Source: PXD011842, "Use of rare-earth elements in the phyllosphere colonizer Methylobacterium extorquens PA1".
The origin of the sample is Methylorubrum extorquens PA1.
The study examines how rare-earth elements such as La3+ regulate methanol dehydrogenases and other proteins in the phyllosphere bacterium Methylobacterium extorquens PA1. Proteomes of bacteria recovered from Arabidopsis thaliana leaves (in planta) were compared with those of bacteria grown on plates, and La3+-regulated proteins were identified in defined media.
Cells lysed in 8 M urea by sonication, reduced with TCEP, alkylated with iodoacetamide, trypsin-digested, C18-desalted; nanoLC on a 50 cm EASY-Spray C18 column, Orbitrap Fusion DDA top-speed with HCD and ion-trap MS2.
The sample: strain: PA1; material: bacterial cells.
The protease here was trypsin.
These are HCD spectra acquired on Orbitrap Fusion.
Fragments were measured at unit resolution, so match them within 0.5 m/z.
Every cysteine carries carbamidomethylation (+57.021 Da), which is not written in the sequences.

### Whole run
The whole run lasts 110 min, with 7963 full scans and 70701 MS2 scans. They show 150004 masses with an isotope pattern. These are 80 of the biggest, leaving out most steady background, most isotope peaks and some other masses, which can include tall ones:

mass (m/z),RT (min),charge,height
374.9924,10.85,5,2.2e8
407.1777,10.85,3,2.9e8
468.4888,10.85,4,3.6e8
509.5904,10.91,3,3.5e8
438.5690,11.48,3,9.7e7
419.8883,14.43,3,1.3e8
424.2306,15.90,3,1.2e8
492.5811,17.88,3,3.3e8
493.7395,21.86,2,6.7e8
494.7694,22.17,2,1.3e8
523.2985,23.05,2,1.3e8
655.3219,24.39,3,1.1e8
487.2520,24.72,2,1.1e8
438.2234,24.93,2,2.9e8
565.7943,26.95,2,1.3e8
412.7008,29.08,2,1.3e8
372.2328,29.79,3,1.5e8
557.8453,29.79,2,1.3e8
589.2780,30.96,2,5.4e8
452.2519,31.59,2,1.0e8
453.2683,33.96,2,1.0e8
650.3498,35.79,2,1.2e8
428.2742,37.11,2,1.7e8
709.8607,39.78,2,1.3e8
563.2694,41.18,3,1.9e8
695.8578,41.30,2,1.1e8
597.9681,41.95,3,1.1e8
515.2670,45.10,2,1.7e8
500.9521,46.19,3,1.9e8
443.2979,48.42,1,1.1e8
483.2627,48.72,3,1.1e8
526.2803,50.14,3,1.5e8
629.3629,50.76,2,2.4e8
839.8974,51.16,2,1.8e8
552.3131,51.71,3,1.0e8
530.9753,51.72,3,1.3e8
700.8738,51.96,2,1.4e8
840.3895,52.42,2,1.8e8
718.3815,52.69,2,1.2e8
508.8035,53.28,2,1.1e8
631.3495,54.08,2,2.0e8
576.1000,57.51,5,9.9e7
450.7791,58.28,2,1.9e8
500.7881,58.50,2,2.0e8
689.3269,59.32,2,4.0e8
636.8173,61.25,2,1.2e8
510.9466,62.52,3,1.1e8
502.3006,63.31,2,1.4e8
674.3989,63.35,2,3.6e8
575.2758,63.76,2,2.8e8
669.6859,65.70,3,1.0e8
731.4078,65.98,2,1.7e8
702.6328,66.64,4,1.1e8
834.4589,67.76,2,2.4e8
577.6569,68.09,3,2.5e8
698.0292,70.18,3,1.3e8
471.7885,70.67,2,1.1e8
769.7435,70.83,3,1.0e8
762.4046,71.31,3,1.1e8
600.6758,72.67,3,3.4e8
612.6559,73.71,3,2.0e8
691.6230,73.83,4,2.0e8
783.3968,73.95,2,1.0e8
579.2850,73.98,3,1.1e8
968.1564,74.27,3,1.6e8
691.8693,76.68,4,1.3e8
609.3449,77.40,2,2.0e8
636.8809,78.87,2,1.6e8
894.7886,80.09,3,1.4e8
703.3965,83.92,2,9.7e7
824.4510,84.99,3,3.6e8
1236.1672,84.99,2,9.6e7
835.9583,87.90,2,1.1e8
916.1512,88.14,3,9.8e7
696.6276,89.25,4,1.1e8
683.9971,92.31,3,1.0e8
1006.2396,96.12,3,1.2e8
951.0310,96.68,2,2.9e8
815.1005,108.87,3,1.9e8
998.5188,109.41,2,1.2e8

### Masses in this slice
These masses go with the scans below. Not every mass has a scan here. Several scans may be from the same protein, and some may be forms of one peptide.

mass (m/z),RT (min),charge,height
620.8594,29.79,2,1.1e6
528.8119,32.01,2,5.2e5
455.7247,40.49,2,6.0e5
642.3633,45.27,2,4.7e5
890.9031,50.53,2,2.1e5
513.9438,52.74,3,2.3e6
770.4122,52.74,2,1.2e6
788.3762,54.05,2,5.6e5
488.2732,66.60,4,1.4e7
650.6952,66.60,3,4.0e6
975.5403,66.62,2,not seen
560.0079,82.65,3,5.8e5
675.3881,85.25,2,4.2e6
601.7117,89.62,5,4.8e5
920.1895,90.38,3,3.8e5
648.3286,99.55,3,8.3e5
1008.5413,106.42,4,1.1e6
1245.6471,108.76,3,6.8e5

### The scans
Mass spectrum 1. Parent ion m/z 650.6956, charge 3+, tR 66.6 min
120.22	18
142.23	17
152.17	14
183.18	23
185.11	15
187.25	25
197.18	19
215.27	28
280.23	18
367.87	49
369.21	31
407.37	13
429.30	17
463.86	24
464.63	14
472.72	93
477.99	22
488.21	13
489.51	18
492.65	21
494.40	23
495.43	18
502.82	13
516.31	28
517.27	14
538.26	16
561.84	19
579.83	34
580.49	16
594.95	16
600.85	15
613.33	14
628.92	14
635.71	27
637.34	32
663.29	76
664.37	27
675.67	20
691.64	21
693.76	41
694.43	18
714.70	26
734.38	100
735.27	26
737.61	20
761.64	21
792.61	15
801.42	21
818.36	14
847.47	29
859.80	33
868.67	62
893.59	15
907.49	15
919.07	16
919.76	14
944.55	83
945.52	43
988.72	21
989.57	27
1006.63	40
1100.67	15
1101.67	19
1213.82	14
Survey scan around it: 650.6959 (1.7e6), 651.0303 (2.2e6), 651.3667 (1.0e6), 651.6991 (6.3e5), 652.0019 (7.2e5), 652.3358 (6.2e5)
Shortlist:
1. LTTLGNHLGVPIAFFHGR: confident
Source protein: Phosphoenolpyruvate carboxylase (ppc, A0A1S1P929, Methylorubrum extorquens)
Labelled peaks:
- Imm-F, 120.22
- y3 2+, 185.11
- a2, 187.25
- b2-H2O, 197.18
- y10 3+ or y6 2+, 367.87
- y3, 369.21
- b4, 429.30
- y8 2+, 472.72
- y4, 516.31
- y17 3+, 613.33
- y5, 663.29
- y5 iso1, 664.37
- y6, 734.38
- y6 iso1, 735.27
- y14 2+, 761.64
- y7, 847.47
- b16 2+, 859.80
- y16 2+, 868.67
- b9, 907.49
- y17 2+, 919.07
- y8, 944.55
- y8 iso1, 945.52
- b10, 1006.63
- y10, 1100.67
- y11, 1213.82

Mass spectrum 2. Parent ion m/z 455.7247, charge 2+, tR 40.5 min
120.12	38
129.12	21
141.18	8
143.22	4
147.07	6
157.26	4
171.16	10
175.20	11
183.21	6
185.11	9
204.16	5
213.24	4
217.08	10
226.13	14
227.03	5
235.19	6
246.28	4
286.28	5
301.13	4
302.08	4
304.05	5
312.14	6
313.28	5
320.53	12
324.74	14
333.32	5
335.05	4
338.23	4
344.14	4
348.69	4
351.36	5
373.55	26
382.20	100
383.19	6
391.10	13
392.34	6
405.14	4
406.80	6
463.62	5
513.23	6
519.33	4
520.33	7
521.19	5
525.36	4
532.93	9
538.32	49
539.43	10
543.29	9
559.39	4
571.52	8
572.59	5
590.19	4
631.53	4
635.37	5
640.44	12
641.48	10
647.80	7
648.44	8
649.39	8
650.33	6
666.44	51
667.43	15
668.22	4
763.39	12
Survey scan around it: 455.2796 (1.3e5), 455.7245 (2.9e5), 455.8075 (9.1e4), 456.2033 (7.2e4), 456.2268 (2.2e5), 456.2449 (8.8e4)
Shortlist:
1. FPQFSER: probable
Source protein: Phosphoenolpyruvate carboxylase (ppc, A0A1S1P929, Methylorubrum extorquens)
Labelled peaks:
- y1-H2O, 157.26
- y1, 175.20
- a2, 217.08
- y2-H2O, 286.28
- y6 2+, 382.20
- y3, 391.10
- y4, 538.32
- y4 iso1, 539.43
- y5-H2O, 648.44
- y5, 666.44
- y5 iso1, 667.43
- y6, 763.39

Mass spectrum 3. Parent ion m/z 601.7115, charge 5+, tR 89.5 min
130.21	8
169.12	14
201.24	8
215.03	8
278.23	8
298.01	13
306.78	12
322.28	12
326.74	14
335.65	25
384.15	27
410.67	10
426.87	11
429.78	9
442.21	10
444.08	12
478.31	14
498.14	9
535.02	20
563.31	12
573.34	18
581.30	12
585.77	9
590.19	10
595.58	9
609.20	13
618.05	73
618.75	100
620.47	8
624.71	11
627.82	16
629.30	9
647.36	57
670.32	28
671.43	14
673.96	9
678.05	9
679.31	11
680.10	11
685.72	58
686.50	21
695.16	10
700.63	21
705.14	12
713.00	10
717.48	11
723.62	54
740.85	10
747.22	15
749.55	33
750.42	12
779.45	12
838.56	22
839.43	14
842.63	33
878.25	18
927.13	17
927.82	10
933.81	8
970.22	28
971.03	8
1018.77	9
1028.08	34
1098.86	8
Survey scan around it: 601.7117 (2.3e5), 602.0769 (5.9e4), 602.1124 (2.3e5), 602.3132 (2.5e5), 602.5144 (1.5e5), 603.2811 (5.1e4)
Shortlist:
1. N(+0.98)GDREPPALDSPAWKDWLLTELARPR: probable
Source protein: Phosphoenolpyruvate carboxylase (ppc, A0A1S1P929, Methylorubrum extorquens)
Labelled peaks:
- y3 2+, 215.03
- b6 2+, 335.65
- y9 2+, 535.02
- b5, 573.34
- y15 3+, 618.05
- y16 3+, 647.36
- b6, 670.32
- b6 iso1, 671.43
- y17 3+ or y11 2+, 685.72
- y12 2+ or b7-H2O, 749.55
- y20 3+, 779.45
- b8, 838.56
- b8 iso1, 839.43
- y7, 842.63
- y14 2+, 878.25
- y16 2+, 970.22

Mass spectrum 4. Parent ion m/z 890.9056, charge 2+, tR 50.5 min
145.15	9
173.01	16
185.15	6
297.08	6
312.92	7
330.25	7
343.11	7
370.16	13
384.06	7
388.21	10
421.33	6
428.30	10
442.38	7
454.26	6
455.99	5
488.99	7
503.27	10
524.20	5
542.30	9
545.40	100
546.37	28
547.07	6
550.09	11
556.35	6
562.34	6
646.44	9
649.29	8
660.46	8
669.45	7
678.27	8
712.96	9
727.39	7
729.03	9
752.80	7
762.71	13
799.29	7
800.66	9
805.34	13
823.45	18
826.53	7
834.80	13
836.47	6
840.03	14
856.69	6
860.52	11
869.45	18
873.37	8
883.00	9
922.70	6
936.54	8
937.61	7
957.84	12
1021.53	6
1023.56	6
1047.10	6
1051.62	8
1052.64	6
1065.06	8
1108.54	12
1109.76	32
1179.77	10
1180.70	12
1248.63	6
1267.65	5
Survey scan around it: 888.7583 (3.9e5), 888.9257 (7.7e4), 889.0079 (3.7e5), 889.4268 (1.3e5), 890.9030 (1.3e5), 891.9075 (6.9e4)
Shortlist:
1. TAIGGDSAGDLYDPGSER: confident
Source protein: Efflux RND transporter permease subunit (KEC54_07030, A0AAX3WIT2, Methylorubrum extorquens)
Labelled peaks:
- a2, 145.15
- b2, 173.01
- b4, 343.11
- y5, 545.40
- y5 iso1, 546.37
- y6, 660.46
- y7-H2O or y16 2+, 805.34
- y7, 823.45
- y8, 936.54
- y9, 1051.62
- y10, 1108.54
- y11, 1179.77
- y12-H2O, 1248.63

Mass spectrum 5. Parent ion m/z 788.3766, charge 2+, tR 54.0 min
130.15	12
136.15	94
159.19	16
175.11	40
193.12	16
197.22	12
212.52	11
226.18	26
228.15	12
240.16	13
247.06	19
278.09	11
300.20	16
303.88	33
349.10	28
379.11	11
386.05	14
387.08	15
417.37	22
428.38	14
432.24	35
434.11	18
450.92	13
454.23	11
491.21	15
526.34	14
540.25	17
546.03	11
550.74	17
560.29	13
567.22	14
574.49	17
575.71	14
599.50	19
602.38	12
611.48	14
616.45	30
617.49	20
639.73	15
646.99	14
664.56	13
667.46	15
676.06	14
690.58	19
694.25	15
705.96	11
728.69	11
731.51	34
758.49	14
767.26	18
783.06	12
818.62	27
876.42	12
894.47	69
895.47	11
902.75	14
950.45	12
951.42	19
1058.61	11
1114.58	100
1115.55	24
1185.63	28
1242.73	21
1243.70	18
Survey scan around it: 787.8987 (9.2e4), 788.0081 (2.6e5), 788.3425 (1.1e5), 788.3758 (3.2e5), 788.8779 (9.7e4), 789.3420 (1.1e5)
Shortlist:
1. IGYGAGYYDQAIER: confident
Source protein: 5-formyltetrahydrofolate cyclo-ligase (KEC54_13270, A0A2N9AS04, Methylorubrum extorquens)
Labelled peaks:
- Imm-Y, 136.15
- y1, 175.11
- y3, 417.37
- a6, 491.21
- y5, 616.45
- y6, 731.51
- y7, 894.47
- y7 iso1, 895.47
- y9, 1114.58
- y9 iso1, 1115.55
- y10, 1185.63
- y11, 1242.73
- y11 iso1, 1243.70

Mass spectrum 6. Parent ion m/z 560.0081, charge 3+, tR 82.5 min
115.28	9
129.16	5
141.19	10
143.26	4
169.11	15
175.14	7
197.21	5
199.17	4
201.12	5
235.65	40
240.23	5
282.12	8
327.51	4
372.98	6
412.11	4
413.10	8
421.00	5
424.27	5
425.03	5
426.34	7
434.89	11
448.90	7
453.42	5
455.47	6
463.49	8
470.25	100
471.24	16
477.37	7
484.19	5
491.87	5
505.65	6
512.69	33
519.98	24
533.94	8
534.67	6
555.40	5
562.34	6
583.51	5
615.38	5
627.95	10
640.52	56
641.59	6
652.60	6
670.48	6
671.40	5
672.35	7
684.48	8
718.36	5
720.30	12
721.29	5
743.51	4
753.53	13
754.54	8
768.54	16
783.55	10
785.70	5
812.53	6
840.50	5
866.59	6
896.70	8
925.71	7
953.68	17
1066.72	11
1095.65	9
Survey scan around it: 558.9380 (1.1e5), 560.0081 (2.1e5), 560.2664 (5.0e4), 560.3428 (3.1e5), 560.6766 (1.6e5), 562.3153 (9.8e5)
Shortlist:
1. AAPAIMKELLGIPVVR: confident
Source protein: Phosphoenolpyruvate carboxylase (ppc, A0A1S1P929, Methylorubrum extorquens)
Labelled peaks:
- a2, 115.28
- b2, 143.26
- y1, 175.14
- y4 2+, 235.65
- b3, 240.23
- y11-H2O 3+, 413.10
- b5, 424.27
- b9 2+, 463.49
- y4, 470.25
- y4 iso1, 471.24
- y14 3+, 512.69
- b10 2+, 519.98
- b6, 555.40
- y10 2+, 562.34
- y5, 583.51
- y11 2+, 627.95
- y6, 640.52
- y6 iso1, 641.59
- y12 2+, 684.48
- y13 2+, 720.30
- y7, 753.53
- y7 iso1, 754.54
- y14 2+, 768.54
- b8, 812.53
- y8, 866.59
- b9, 925.71
- b11, 1095.65

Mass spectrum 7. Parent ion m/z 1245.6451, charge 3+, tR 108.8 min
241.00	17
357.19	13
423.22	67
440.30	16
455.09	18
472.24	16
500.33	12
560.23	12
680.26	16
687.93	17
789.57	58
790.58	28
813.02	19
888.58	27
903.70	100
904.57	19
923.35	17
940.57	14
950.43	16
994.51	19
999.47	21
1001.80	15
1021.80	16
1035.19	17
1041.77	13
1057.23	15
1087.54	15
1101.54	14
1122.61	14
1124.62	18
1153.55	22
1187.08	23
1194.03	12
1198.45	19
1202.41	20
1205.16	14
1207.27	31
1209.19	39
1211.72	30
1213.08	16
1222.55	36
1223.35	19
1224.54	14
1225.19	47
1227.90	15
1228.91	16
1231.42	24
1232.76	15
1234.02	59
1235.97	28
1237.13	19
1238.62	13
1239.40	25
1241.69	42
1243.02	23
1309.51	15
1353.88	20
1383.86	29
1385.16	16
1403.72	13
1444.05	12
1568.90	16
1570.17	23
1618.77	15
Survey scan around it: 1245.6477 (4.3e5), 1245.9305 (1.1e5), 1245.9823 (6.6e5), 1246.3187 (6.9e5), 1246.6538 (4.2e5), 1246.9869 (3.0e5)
Shortlist:
1. AGEELVSGGFGLSEPRDDLPPLDPTALIVPLAAFDR: probable
Source protein: 5-formyltetrahydrofolate cyclo-ligase (KEC54_13270, A0A2N9AS04, Methylorubrum extorquens)
Labelled peaks:
- b5, 500.33
- y7, 789.57
- y7 iso1, 790.58
- y8, 888.58
- y17 2+, 903.70
- y9, 1001.80
- y21 2+, 1153.55
- b24 2+, 1225.19
- y13, 1383.86
- y30 2+ or b16-H2O, 1568.90
- y31 2+, 1618.77

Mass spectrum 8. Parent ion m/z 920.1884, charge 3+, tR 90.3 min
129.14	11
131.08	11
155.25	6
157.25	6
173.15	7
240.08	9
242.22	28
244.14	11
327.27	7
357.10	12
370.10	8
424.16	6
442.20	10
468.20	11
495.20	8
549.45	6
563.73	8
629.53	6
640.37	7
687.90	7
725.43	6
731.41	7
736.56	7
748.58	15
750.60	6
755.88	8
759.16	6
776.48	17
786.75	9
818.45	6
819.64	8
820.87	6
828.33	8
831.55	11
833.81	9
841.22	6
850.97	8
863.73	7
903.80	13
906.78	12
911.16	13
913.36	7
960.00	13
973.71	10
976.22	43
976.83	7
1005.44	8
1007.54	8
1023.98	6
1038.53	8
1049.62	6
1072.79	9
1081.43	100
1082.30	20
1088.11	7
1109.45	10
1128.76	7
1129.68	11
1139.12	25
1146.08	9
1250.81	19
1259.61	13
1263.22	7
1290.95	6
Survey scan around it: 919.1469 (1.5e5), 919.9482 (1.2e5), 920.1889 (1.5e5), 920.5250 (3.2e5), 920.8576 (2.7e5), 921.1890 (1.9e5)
Shortlist:
1. LQQLDPLPAGAKPTISPISPIGEIFR: probable
Source protein: Efflux RND transporter permease subunit (KEC54_07030, A0AAX3WIT2, Methylorubrum extorquens)
Labelled peaks:
- y1-H2O, 157.25
- b2, 242.22
- b3, 370.10
- y15 2+, 828.33
- y7, 831.55
- y16 2+, 863.73
- y19 2+, 976.22
- y21 2+, 1081.43
- y10, 1128.76
- y22-H2O 2+, 1129.68
- y22 2+, 1139.12
- y24 2+, 1259.61

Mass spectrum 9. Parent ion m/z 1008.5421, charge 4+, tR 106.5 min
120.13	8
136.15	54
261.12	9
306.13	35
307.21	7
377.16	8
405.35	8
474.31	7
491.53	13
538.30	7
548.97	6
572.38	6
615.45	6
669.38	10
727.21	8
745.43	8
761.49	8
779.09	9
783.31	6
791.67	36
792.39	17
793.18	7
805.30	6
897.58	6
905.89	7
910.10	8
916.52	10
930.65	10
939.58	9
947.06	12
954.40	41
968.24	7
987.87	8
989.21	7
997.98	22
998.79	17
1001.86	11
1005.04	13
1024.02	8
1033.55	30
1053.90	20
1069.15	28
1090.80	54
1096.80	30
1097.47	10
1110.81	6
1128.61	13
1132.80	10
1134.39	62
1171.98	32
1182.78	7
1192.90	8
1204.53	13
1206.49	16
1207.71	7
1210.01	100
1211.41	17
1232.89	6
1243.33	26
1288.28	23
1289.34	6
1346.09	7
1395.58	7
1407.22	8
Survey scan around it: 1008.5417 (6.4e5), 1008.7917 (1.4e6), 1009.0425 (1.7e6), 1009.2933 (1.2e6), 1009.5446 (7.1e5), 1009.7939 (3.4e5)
Shortlist:
1. AAYVNLLQAEGLVDYFQAASPLDEISLLNIGSRPARR: probable
Source protein: Phosphoenolpyruvate carboxylase (ppc, A0A1S1P929, Methylorubrum extorquens)
Labelled peaks:
- Imm-F, 120.13
- Imm-Y, 136.15
- b3, 306.13
- a4, 377.16
- b4, 405.35
- b6-NH3, 615.45
- y13 2+, 727.21
- b7, 745.43
- y14 2+, 791.67
- a9, 916.52
- y17 2+, 954.40
- y18 2+, 997.98
- y19-H2O 2+ or y28-H2O 3+, 1024.02
- y19 2+, 1033.55
- y29 3+ or b20-H2O 2+, 1053.90
- y21 2+, 1132.80
- y31 3+, 1134.39
- y32 3+, 1171.98
- y22 2+, 1206.49
- y33 3+, 1210.01

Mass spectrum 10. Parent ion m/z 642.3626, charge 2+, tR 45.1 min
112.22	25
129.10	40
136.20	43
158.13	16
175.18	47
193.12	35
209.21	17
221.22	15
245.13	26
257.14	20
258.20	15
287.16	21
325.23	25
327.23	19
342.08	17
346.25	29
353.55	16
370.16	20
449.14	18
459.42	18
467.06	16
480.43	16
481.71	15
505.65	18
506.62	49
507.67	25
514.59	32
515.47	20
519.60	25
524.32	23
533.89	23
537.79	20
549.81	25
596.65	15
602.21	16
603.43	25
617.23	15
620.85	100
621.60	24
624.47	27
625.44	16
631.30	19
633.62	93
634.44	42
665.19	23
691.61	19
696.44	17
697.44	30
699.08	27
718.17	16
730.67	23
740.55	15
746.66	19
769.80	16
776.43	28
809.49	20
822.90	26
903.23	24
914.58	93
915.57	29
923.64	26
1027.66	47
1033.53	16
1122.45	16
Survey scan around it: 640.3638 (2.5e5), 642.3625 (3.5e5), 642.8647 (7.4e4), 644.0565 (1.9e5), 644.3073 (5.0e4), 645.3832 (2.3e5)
Shortlist:
1. (+43.01)-GRLPTINQVSR: likely
Source protein: Phosphoenolpyruvate carboxylase (ppc, A0A1S1P929, Methylorubrum extorquens), if the peptide is right
Labelled peaks:
- y1-NH3, 158.13
- y1, 175.18
- b2, 257.14
- b3, 370.16
- y9 2+, 514.59
- y5, 603.43
- p-H2O 2+, 633.62
- y8, 914.58
- y8 iso1, 915.57
- b8, 923.64
- y9, 1027.66

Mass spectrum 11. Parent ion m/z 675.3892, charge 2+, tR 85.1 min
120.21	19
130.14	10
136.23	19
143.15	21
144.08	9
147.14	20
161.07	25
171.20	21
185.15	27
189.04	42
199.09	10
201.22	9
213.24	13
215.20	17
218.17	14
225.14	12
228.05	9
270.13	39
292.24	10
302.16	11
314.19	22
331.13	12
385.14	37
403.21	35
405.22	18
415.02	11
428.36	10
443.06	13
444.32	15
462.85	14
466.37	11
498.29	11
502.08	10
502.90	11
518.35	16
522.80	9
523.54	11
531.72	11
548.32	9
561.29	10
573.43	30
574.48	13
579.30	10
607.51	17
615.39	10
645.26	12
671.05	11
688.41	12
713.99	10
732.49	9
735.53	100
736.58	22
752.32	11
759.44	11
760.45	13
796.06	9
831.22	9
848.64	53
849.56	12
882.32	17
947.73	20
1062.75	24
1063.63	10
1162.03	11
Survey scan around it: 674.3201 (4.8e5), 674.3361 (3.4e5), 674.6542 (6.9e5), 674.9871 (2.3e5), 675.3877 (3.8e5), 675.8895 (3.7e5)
Shortlist:
1. STVDVLGAYLLAK: confident
Source protein: Phosphoenolpyruvate carboxylase (ppc, A0A1S1P929, Methylorubrum extorquens)
Labelled peaks:
- y1-NH3, 130.14
- Imm-Y, 136.23
- y1, 147.14
- a2, 161.07
- b2-H2O, 171.20
- b2, 189.04
- y2-NH3, 201.22
- y2, 218.17
- b3-H2O, 270.13
- y3-NH3, 314.19
- y3, 331.13
- b4-H2O, 385.14
- b4, 403.21
- y4, 444.32
- y5, 607.51
- b6, 615.39
- y7, 735.53
- y7 iso1, 736.58
- y8, 848.64
- y8 iso1, 849.56
- y9, 947.73
- y10, 1062.75
- y10 iso1, 1063.63

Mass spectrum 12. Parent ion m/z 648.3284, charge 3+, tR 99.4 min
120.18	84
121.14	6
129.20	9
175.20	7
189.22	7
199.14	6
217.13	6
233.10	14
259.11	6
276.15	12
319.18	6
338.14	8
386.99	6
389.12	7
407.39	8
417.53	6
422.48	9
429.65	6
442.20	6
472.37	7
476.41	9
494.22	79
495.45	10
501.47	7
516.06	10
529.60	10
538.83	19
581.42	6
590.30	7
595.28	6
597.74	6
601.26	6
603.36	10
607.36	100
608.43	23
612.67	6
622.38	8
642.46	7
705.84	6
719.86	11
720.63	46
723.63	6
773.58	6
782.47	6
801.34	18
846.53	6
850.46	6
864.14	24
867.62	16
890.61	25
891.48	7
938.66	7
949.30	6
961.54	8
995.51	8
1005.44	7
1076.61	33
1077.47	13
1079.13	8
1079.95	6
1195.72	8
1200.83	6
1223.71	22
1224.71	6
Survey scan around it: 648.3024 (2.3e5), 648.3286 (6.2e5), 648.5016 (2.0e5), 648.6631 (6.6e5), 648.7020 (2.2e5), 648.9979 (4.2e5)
Shortlist:
1. DTLDREAFGAFILSMTR: confident
Source protein: Phosphoenolpyruvate carboxylase (ppc, A0A1S1P929, Methylorubrum extorquens)
Labelled peaks:
- Imm-F, 120.18
- y1, 175.20
- a2, 189.22
- b2-H2O, 199.14
- b2, 217.13
- y2-NH3, 259.11
- y2, 276.15
- y3, 407.39
- y4-H2O, 476.41
- y4, 494.22
- b10 2+ or y14 3+, 538.83
- y5-NH3, 590.30
- b5, 601.26
- b11-H2O 2+, 603.36
- y5, 607.36
- y5 iso1, 608.43
- y6, 720.63
- b7, 801.34
- y7-NH3, 850.46
- y15 2+, 864.14
- y7, 867.62
- y8, 938.66
- y9, 995.51
- b9, 1005.44
- b10, 1076.61
- b10 iso1, 1077.47
- y11-H2O or a11, 1195.72
- b11, 1223.71
- b11 iso1, 1224.71

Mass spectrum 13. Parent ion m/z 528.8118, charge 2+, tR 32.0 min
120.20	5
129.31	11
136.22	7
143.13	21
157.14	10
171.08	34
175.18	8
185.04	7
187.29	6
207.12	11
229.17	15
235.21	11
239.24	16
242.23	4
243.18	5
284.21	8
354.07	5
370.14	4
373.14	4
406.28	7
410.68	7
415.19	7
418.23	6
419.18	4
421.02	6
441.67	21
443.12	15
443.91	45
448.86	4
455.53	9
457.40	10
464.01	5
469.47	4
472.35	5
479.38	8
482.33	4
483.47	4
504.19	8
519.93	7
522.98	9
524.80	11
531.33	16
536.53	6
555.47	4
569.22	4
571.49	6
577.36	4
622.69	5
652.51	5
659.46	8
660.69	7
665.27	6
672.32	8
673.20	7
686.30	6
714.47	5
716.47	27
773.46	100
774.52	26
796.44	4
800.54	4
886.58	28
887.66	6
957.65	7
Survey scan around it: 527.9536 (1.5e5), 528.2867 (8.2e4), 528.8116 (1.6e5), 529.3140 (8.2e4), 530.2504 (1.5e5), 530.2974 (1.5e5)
Shortlist:
1. VAIGGQSAVVR: confident
Source protein: Efflux RND transporter permease subunit (KEC54_07030, A0AAX3WIT2, Methylorubrum extorquens)
Labelled peaks:
- a2, 143.13
- y1-H2O, 157.14
- b2, 171.08
- y1, 175.18
- b3, 284.21
- y3, 373.14
- y9 2+, 443.91
- y10 2+, 479.38
- p-H2O 2+, 519.93
- y5, 531.33
- y6, 659.46
- y7, 716.47
- y8, 773.46
- y8 iso1, 774.52
- y9, 886.58
- y9 iso1, 887.66
- y10, 957.65

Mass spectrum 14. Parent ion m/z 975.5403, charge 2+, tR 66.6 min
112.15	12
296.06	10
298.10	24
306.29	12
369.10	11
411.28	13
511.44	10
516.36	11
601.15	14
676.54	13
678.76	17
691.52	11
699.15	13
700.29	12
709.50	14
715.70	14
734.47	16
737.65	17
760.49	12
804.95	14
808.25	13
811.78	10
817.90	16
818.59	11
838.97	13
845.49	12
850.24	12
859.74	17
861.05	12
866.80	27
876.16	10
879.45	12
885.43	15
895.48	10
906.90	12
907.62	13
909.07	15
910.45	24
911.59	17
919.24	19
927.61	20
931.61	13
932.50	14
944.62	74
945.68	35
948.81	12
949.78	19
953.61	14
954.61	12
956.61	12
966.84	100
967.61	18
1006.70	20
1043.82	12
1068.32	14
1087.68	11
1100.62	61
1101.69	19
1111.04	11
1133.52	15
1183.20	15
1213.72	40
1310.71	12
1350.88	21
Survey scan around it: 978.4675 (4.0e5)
The same neutral mass as scan 1, in a different charge state and at about the same time. Shared peaks include scan 1's b9, b10, y4, y6, y8, y10, y11 and y17 2+.
Shortlist:
1. LTTLGNHLGVPIAFFHGR: confident
Source protein: Phosphoenolpyruvate carboxylase (ppc, A0A1S1P929, Methylorubrum extorquens)
Labelled peaks:
- b4-H2O, 411.28
- y4, 516.36
- a7, 709.50
- y6, 734.47
- b9, 907.62
- y17 2+, 919.24
- y8-NH3, 927.61
- y8, 944.62
- y8 iso1, 945.68
- p-H2O 2+, 966.84
- b10, 1006.70
- y9, 1043.82
- y10, 1100.62
- y10 iso1, 1101.69
- y11, 1213.72
- y12, 1350.88

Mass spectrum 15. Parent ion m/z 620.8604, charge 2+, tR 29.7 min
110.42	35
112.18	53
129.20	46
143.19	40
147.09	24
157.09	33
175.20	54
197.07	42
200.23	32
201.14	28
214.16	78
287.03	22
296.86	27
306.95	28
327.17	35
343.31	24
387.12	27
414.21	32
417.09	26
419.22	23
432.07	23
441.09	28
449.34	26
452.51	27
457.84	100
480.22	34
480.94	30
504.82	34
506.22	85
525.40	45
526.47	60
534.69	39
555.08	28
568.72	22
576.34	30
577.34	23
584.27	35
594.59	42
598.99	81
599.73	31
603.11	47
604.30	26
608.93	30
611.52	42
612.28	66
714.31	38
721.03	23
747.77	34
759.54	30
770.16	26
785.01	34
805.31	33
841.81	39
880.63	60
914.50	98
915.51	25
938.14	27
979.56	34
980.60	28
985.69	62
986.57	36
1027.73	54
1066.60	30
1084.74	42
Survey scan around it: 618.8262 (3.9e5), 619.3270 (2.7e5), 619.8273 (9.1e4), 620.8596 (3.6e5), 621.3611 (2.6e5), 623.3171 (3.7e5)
Shortlist:
1. GRLPTINQVSR: confident
Source protein: Phosphoenolpyruvate carboxylase (ppc, A0A1S1P929, Methylorubrum extorquens)
Labelled peaks:
- y1-H2O, 157.09
- y1, 175.20
- b2, 214.16
- b3, 327.17
- y3-H2O, 343.31
- b8 2+, 441.09
- y8 2+, 457.84
- b5, 525.40
- y5, 603.11
- p-H2O 2+, 612.28
- b8, 880.63
- y8, 914.50
- y8 iso1, 915.51
- b9, 979.56
- y9, 1027.73
- b10, 1066.60

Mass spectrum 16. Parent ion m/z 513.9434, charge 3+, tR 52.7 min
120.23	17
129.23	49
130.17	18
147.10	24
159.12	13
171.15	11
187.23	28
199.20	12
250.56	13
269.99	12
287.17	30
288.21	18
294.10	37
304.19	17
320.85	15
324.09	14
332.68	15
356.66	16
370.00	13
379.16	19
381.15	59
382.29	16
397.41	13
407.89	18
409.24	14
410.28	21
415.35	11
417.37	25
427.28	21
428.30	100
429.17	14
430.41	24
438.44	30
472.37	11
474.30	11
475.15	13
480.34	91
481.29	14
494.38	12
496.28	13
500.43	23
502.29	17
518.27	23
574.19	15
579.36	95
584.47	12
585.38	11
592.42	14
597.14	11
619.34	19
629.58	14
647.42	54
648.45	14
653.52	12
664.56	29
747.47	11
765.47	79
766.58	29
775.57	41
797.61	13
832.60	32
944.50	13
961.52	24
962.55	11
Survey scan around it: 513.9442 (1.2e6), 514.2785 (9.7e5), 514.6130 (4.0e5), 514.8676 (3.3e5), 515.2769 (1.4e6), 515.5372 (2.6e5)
Shortlist:
1. FRITEQGEVVSFK: confident
Source protein: Phosphoenolpyruvate carboxylase (ppc, A0A1S1P929, Methylorubrum extorquens)
Labelled peaks:
- y1-H2O, 129.23
- y1, 147.10
- b2-NH3, 287.17
- y2, 294.10
- b2, 304.19
- y3, 381.15
- y3 iso1, 382.29
- b3, 417.37
- y4, 480.34
- b4-H2O, 500.43
- b4, 518.27
- y5, 579.36
- b5, 647.42
- b5 iso1, 648.45
- y7, 765.47
- y7 iso1, 766.58
- b6, 775.57
- b7, 832.60
- b8, 961.52
- b8 iso1, 962.55

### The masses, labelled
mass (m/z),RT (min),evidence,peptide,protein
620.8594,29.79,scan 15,GRLPTINQVSR,ppc
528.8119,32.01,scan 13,VAIGGQSAVVR,Efflux RND transporter permease subunit (A0AAX3WIT2)
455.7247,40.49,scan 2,FPQFSER,ppc
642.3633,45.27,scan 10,(+43.01)-GRLPTINQVSR (uncertain),"ppc, if the peptide is right"
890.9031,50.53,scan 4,TAIGGDSAGDLYDPGSER,Efflux RND transporter permease subunit (A0AAX3WIT2)
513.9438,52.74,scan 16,FRITEQGEVVSFK,ppc
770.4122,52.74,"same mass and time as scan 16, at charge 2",FRITEQGEVVSFK,ppc
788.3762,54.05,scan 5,IGYGAGYYDQAIER,5-formyltetrahydrofolate cyclo-ligase (A0A2N9AS04)
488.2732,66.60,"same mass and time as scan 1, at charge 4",LTTLGNHLGVPIAFFHGR,ppc
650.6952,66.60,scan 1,LTTLGNHLGVPIAFFHGR,ppc
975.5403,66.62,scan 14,LTTLGNHLGVPIAFFHGR,ppc
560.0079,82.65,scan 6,AAPAIMKELLGIPVVR,ppc
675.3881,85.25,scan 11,STVDVLGAYLLAK,ppc
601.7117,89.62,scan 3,N(+0.98)GDREPPALDSPAWKDWLLTELARPR,ppc
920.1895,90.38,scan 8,LQQLDPLPAGAKPTISPISPIGEIFR,Efflux RND transporter permease subunit (A0AAX3WIT2)
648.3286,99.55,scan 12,DTLDREAFGAFILSMTR,ppc
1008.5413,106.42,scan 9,AAYVNLLQAEGLVDYFQAASPLDEISLLNIGSRPARR,ppc
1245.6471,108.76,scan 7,AGEELVSGGFGLSEPRDDLPPLDPTALIVPLAAFDR,5-formyltetrahydrofolate cyclo-ligase (A0A2N9AS04)

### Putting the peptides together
- Scans 1, 2, 3, 6, 9, 11, 12, 14, 15 and 16: 9 peptides of Phosphoenolpyruvate carboxylase (ppc, A0A1S1P929, Methylorubrum extorquens). These scans cover residues 429-454, 486-515, 545-560, 599-616, 643-655, 704-740, 863-869 and 872-882 of its 922 residues. Scan 10 may belong here too.
- Scans 4, 8 and 13: 3 peptides of Efflux RND transporter permease subunit (KEC54_07030, A0AAX3WIT2, Methylorubrum extorquens). These scans cover residues 113-138, 218-228 and 744-761 of its 1056 residues.
- Scans 5 and 7: 2 peptides of 5-formyltetrahydrofolate cyclo-ligase (KEC54_13270, A0A2N9AS04, Methylorubrum extorquens). These scans cover residues 97-132 and 137-150 of its 196 residues.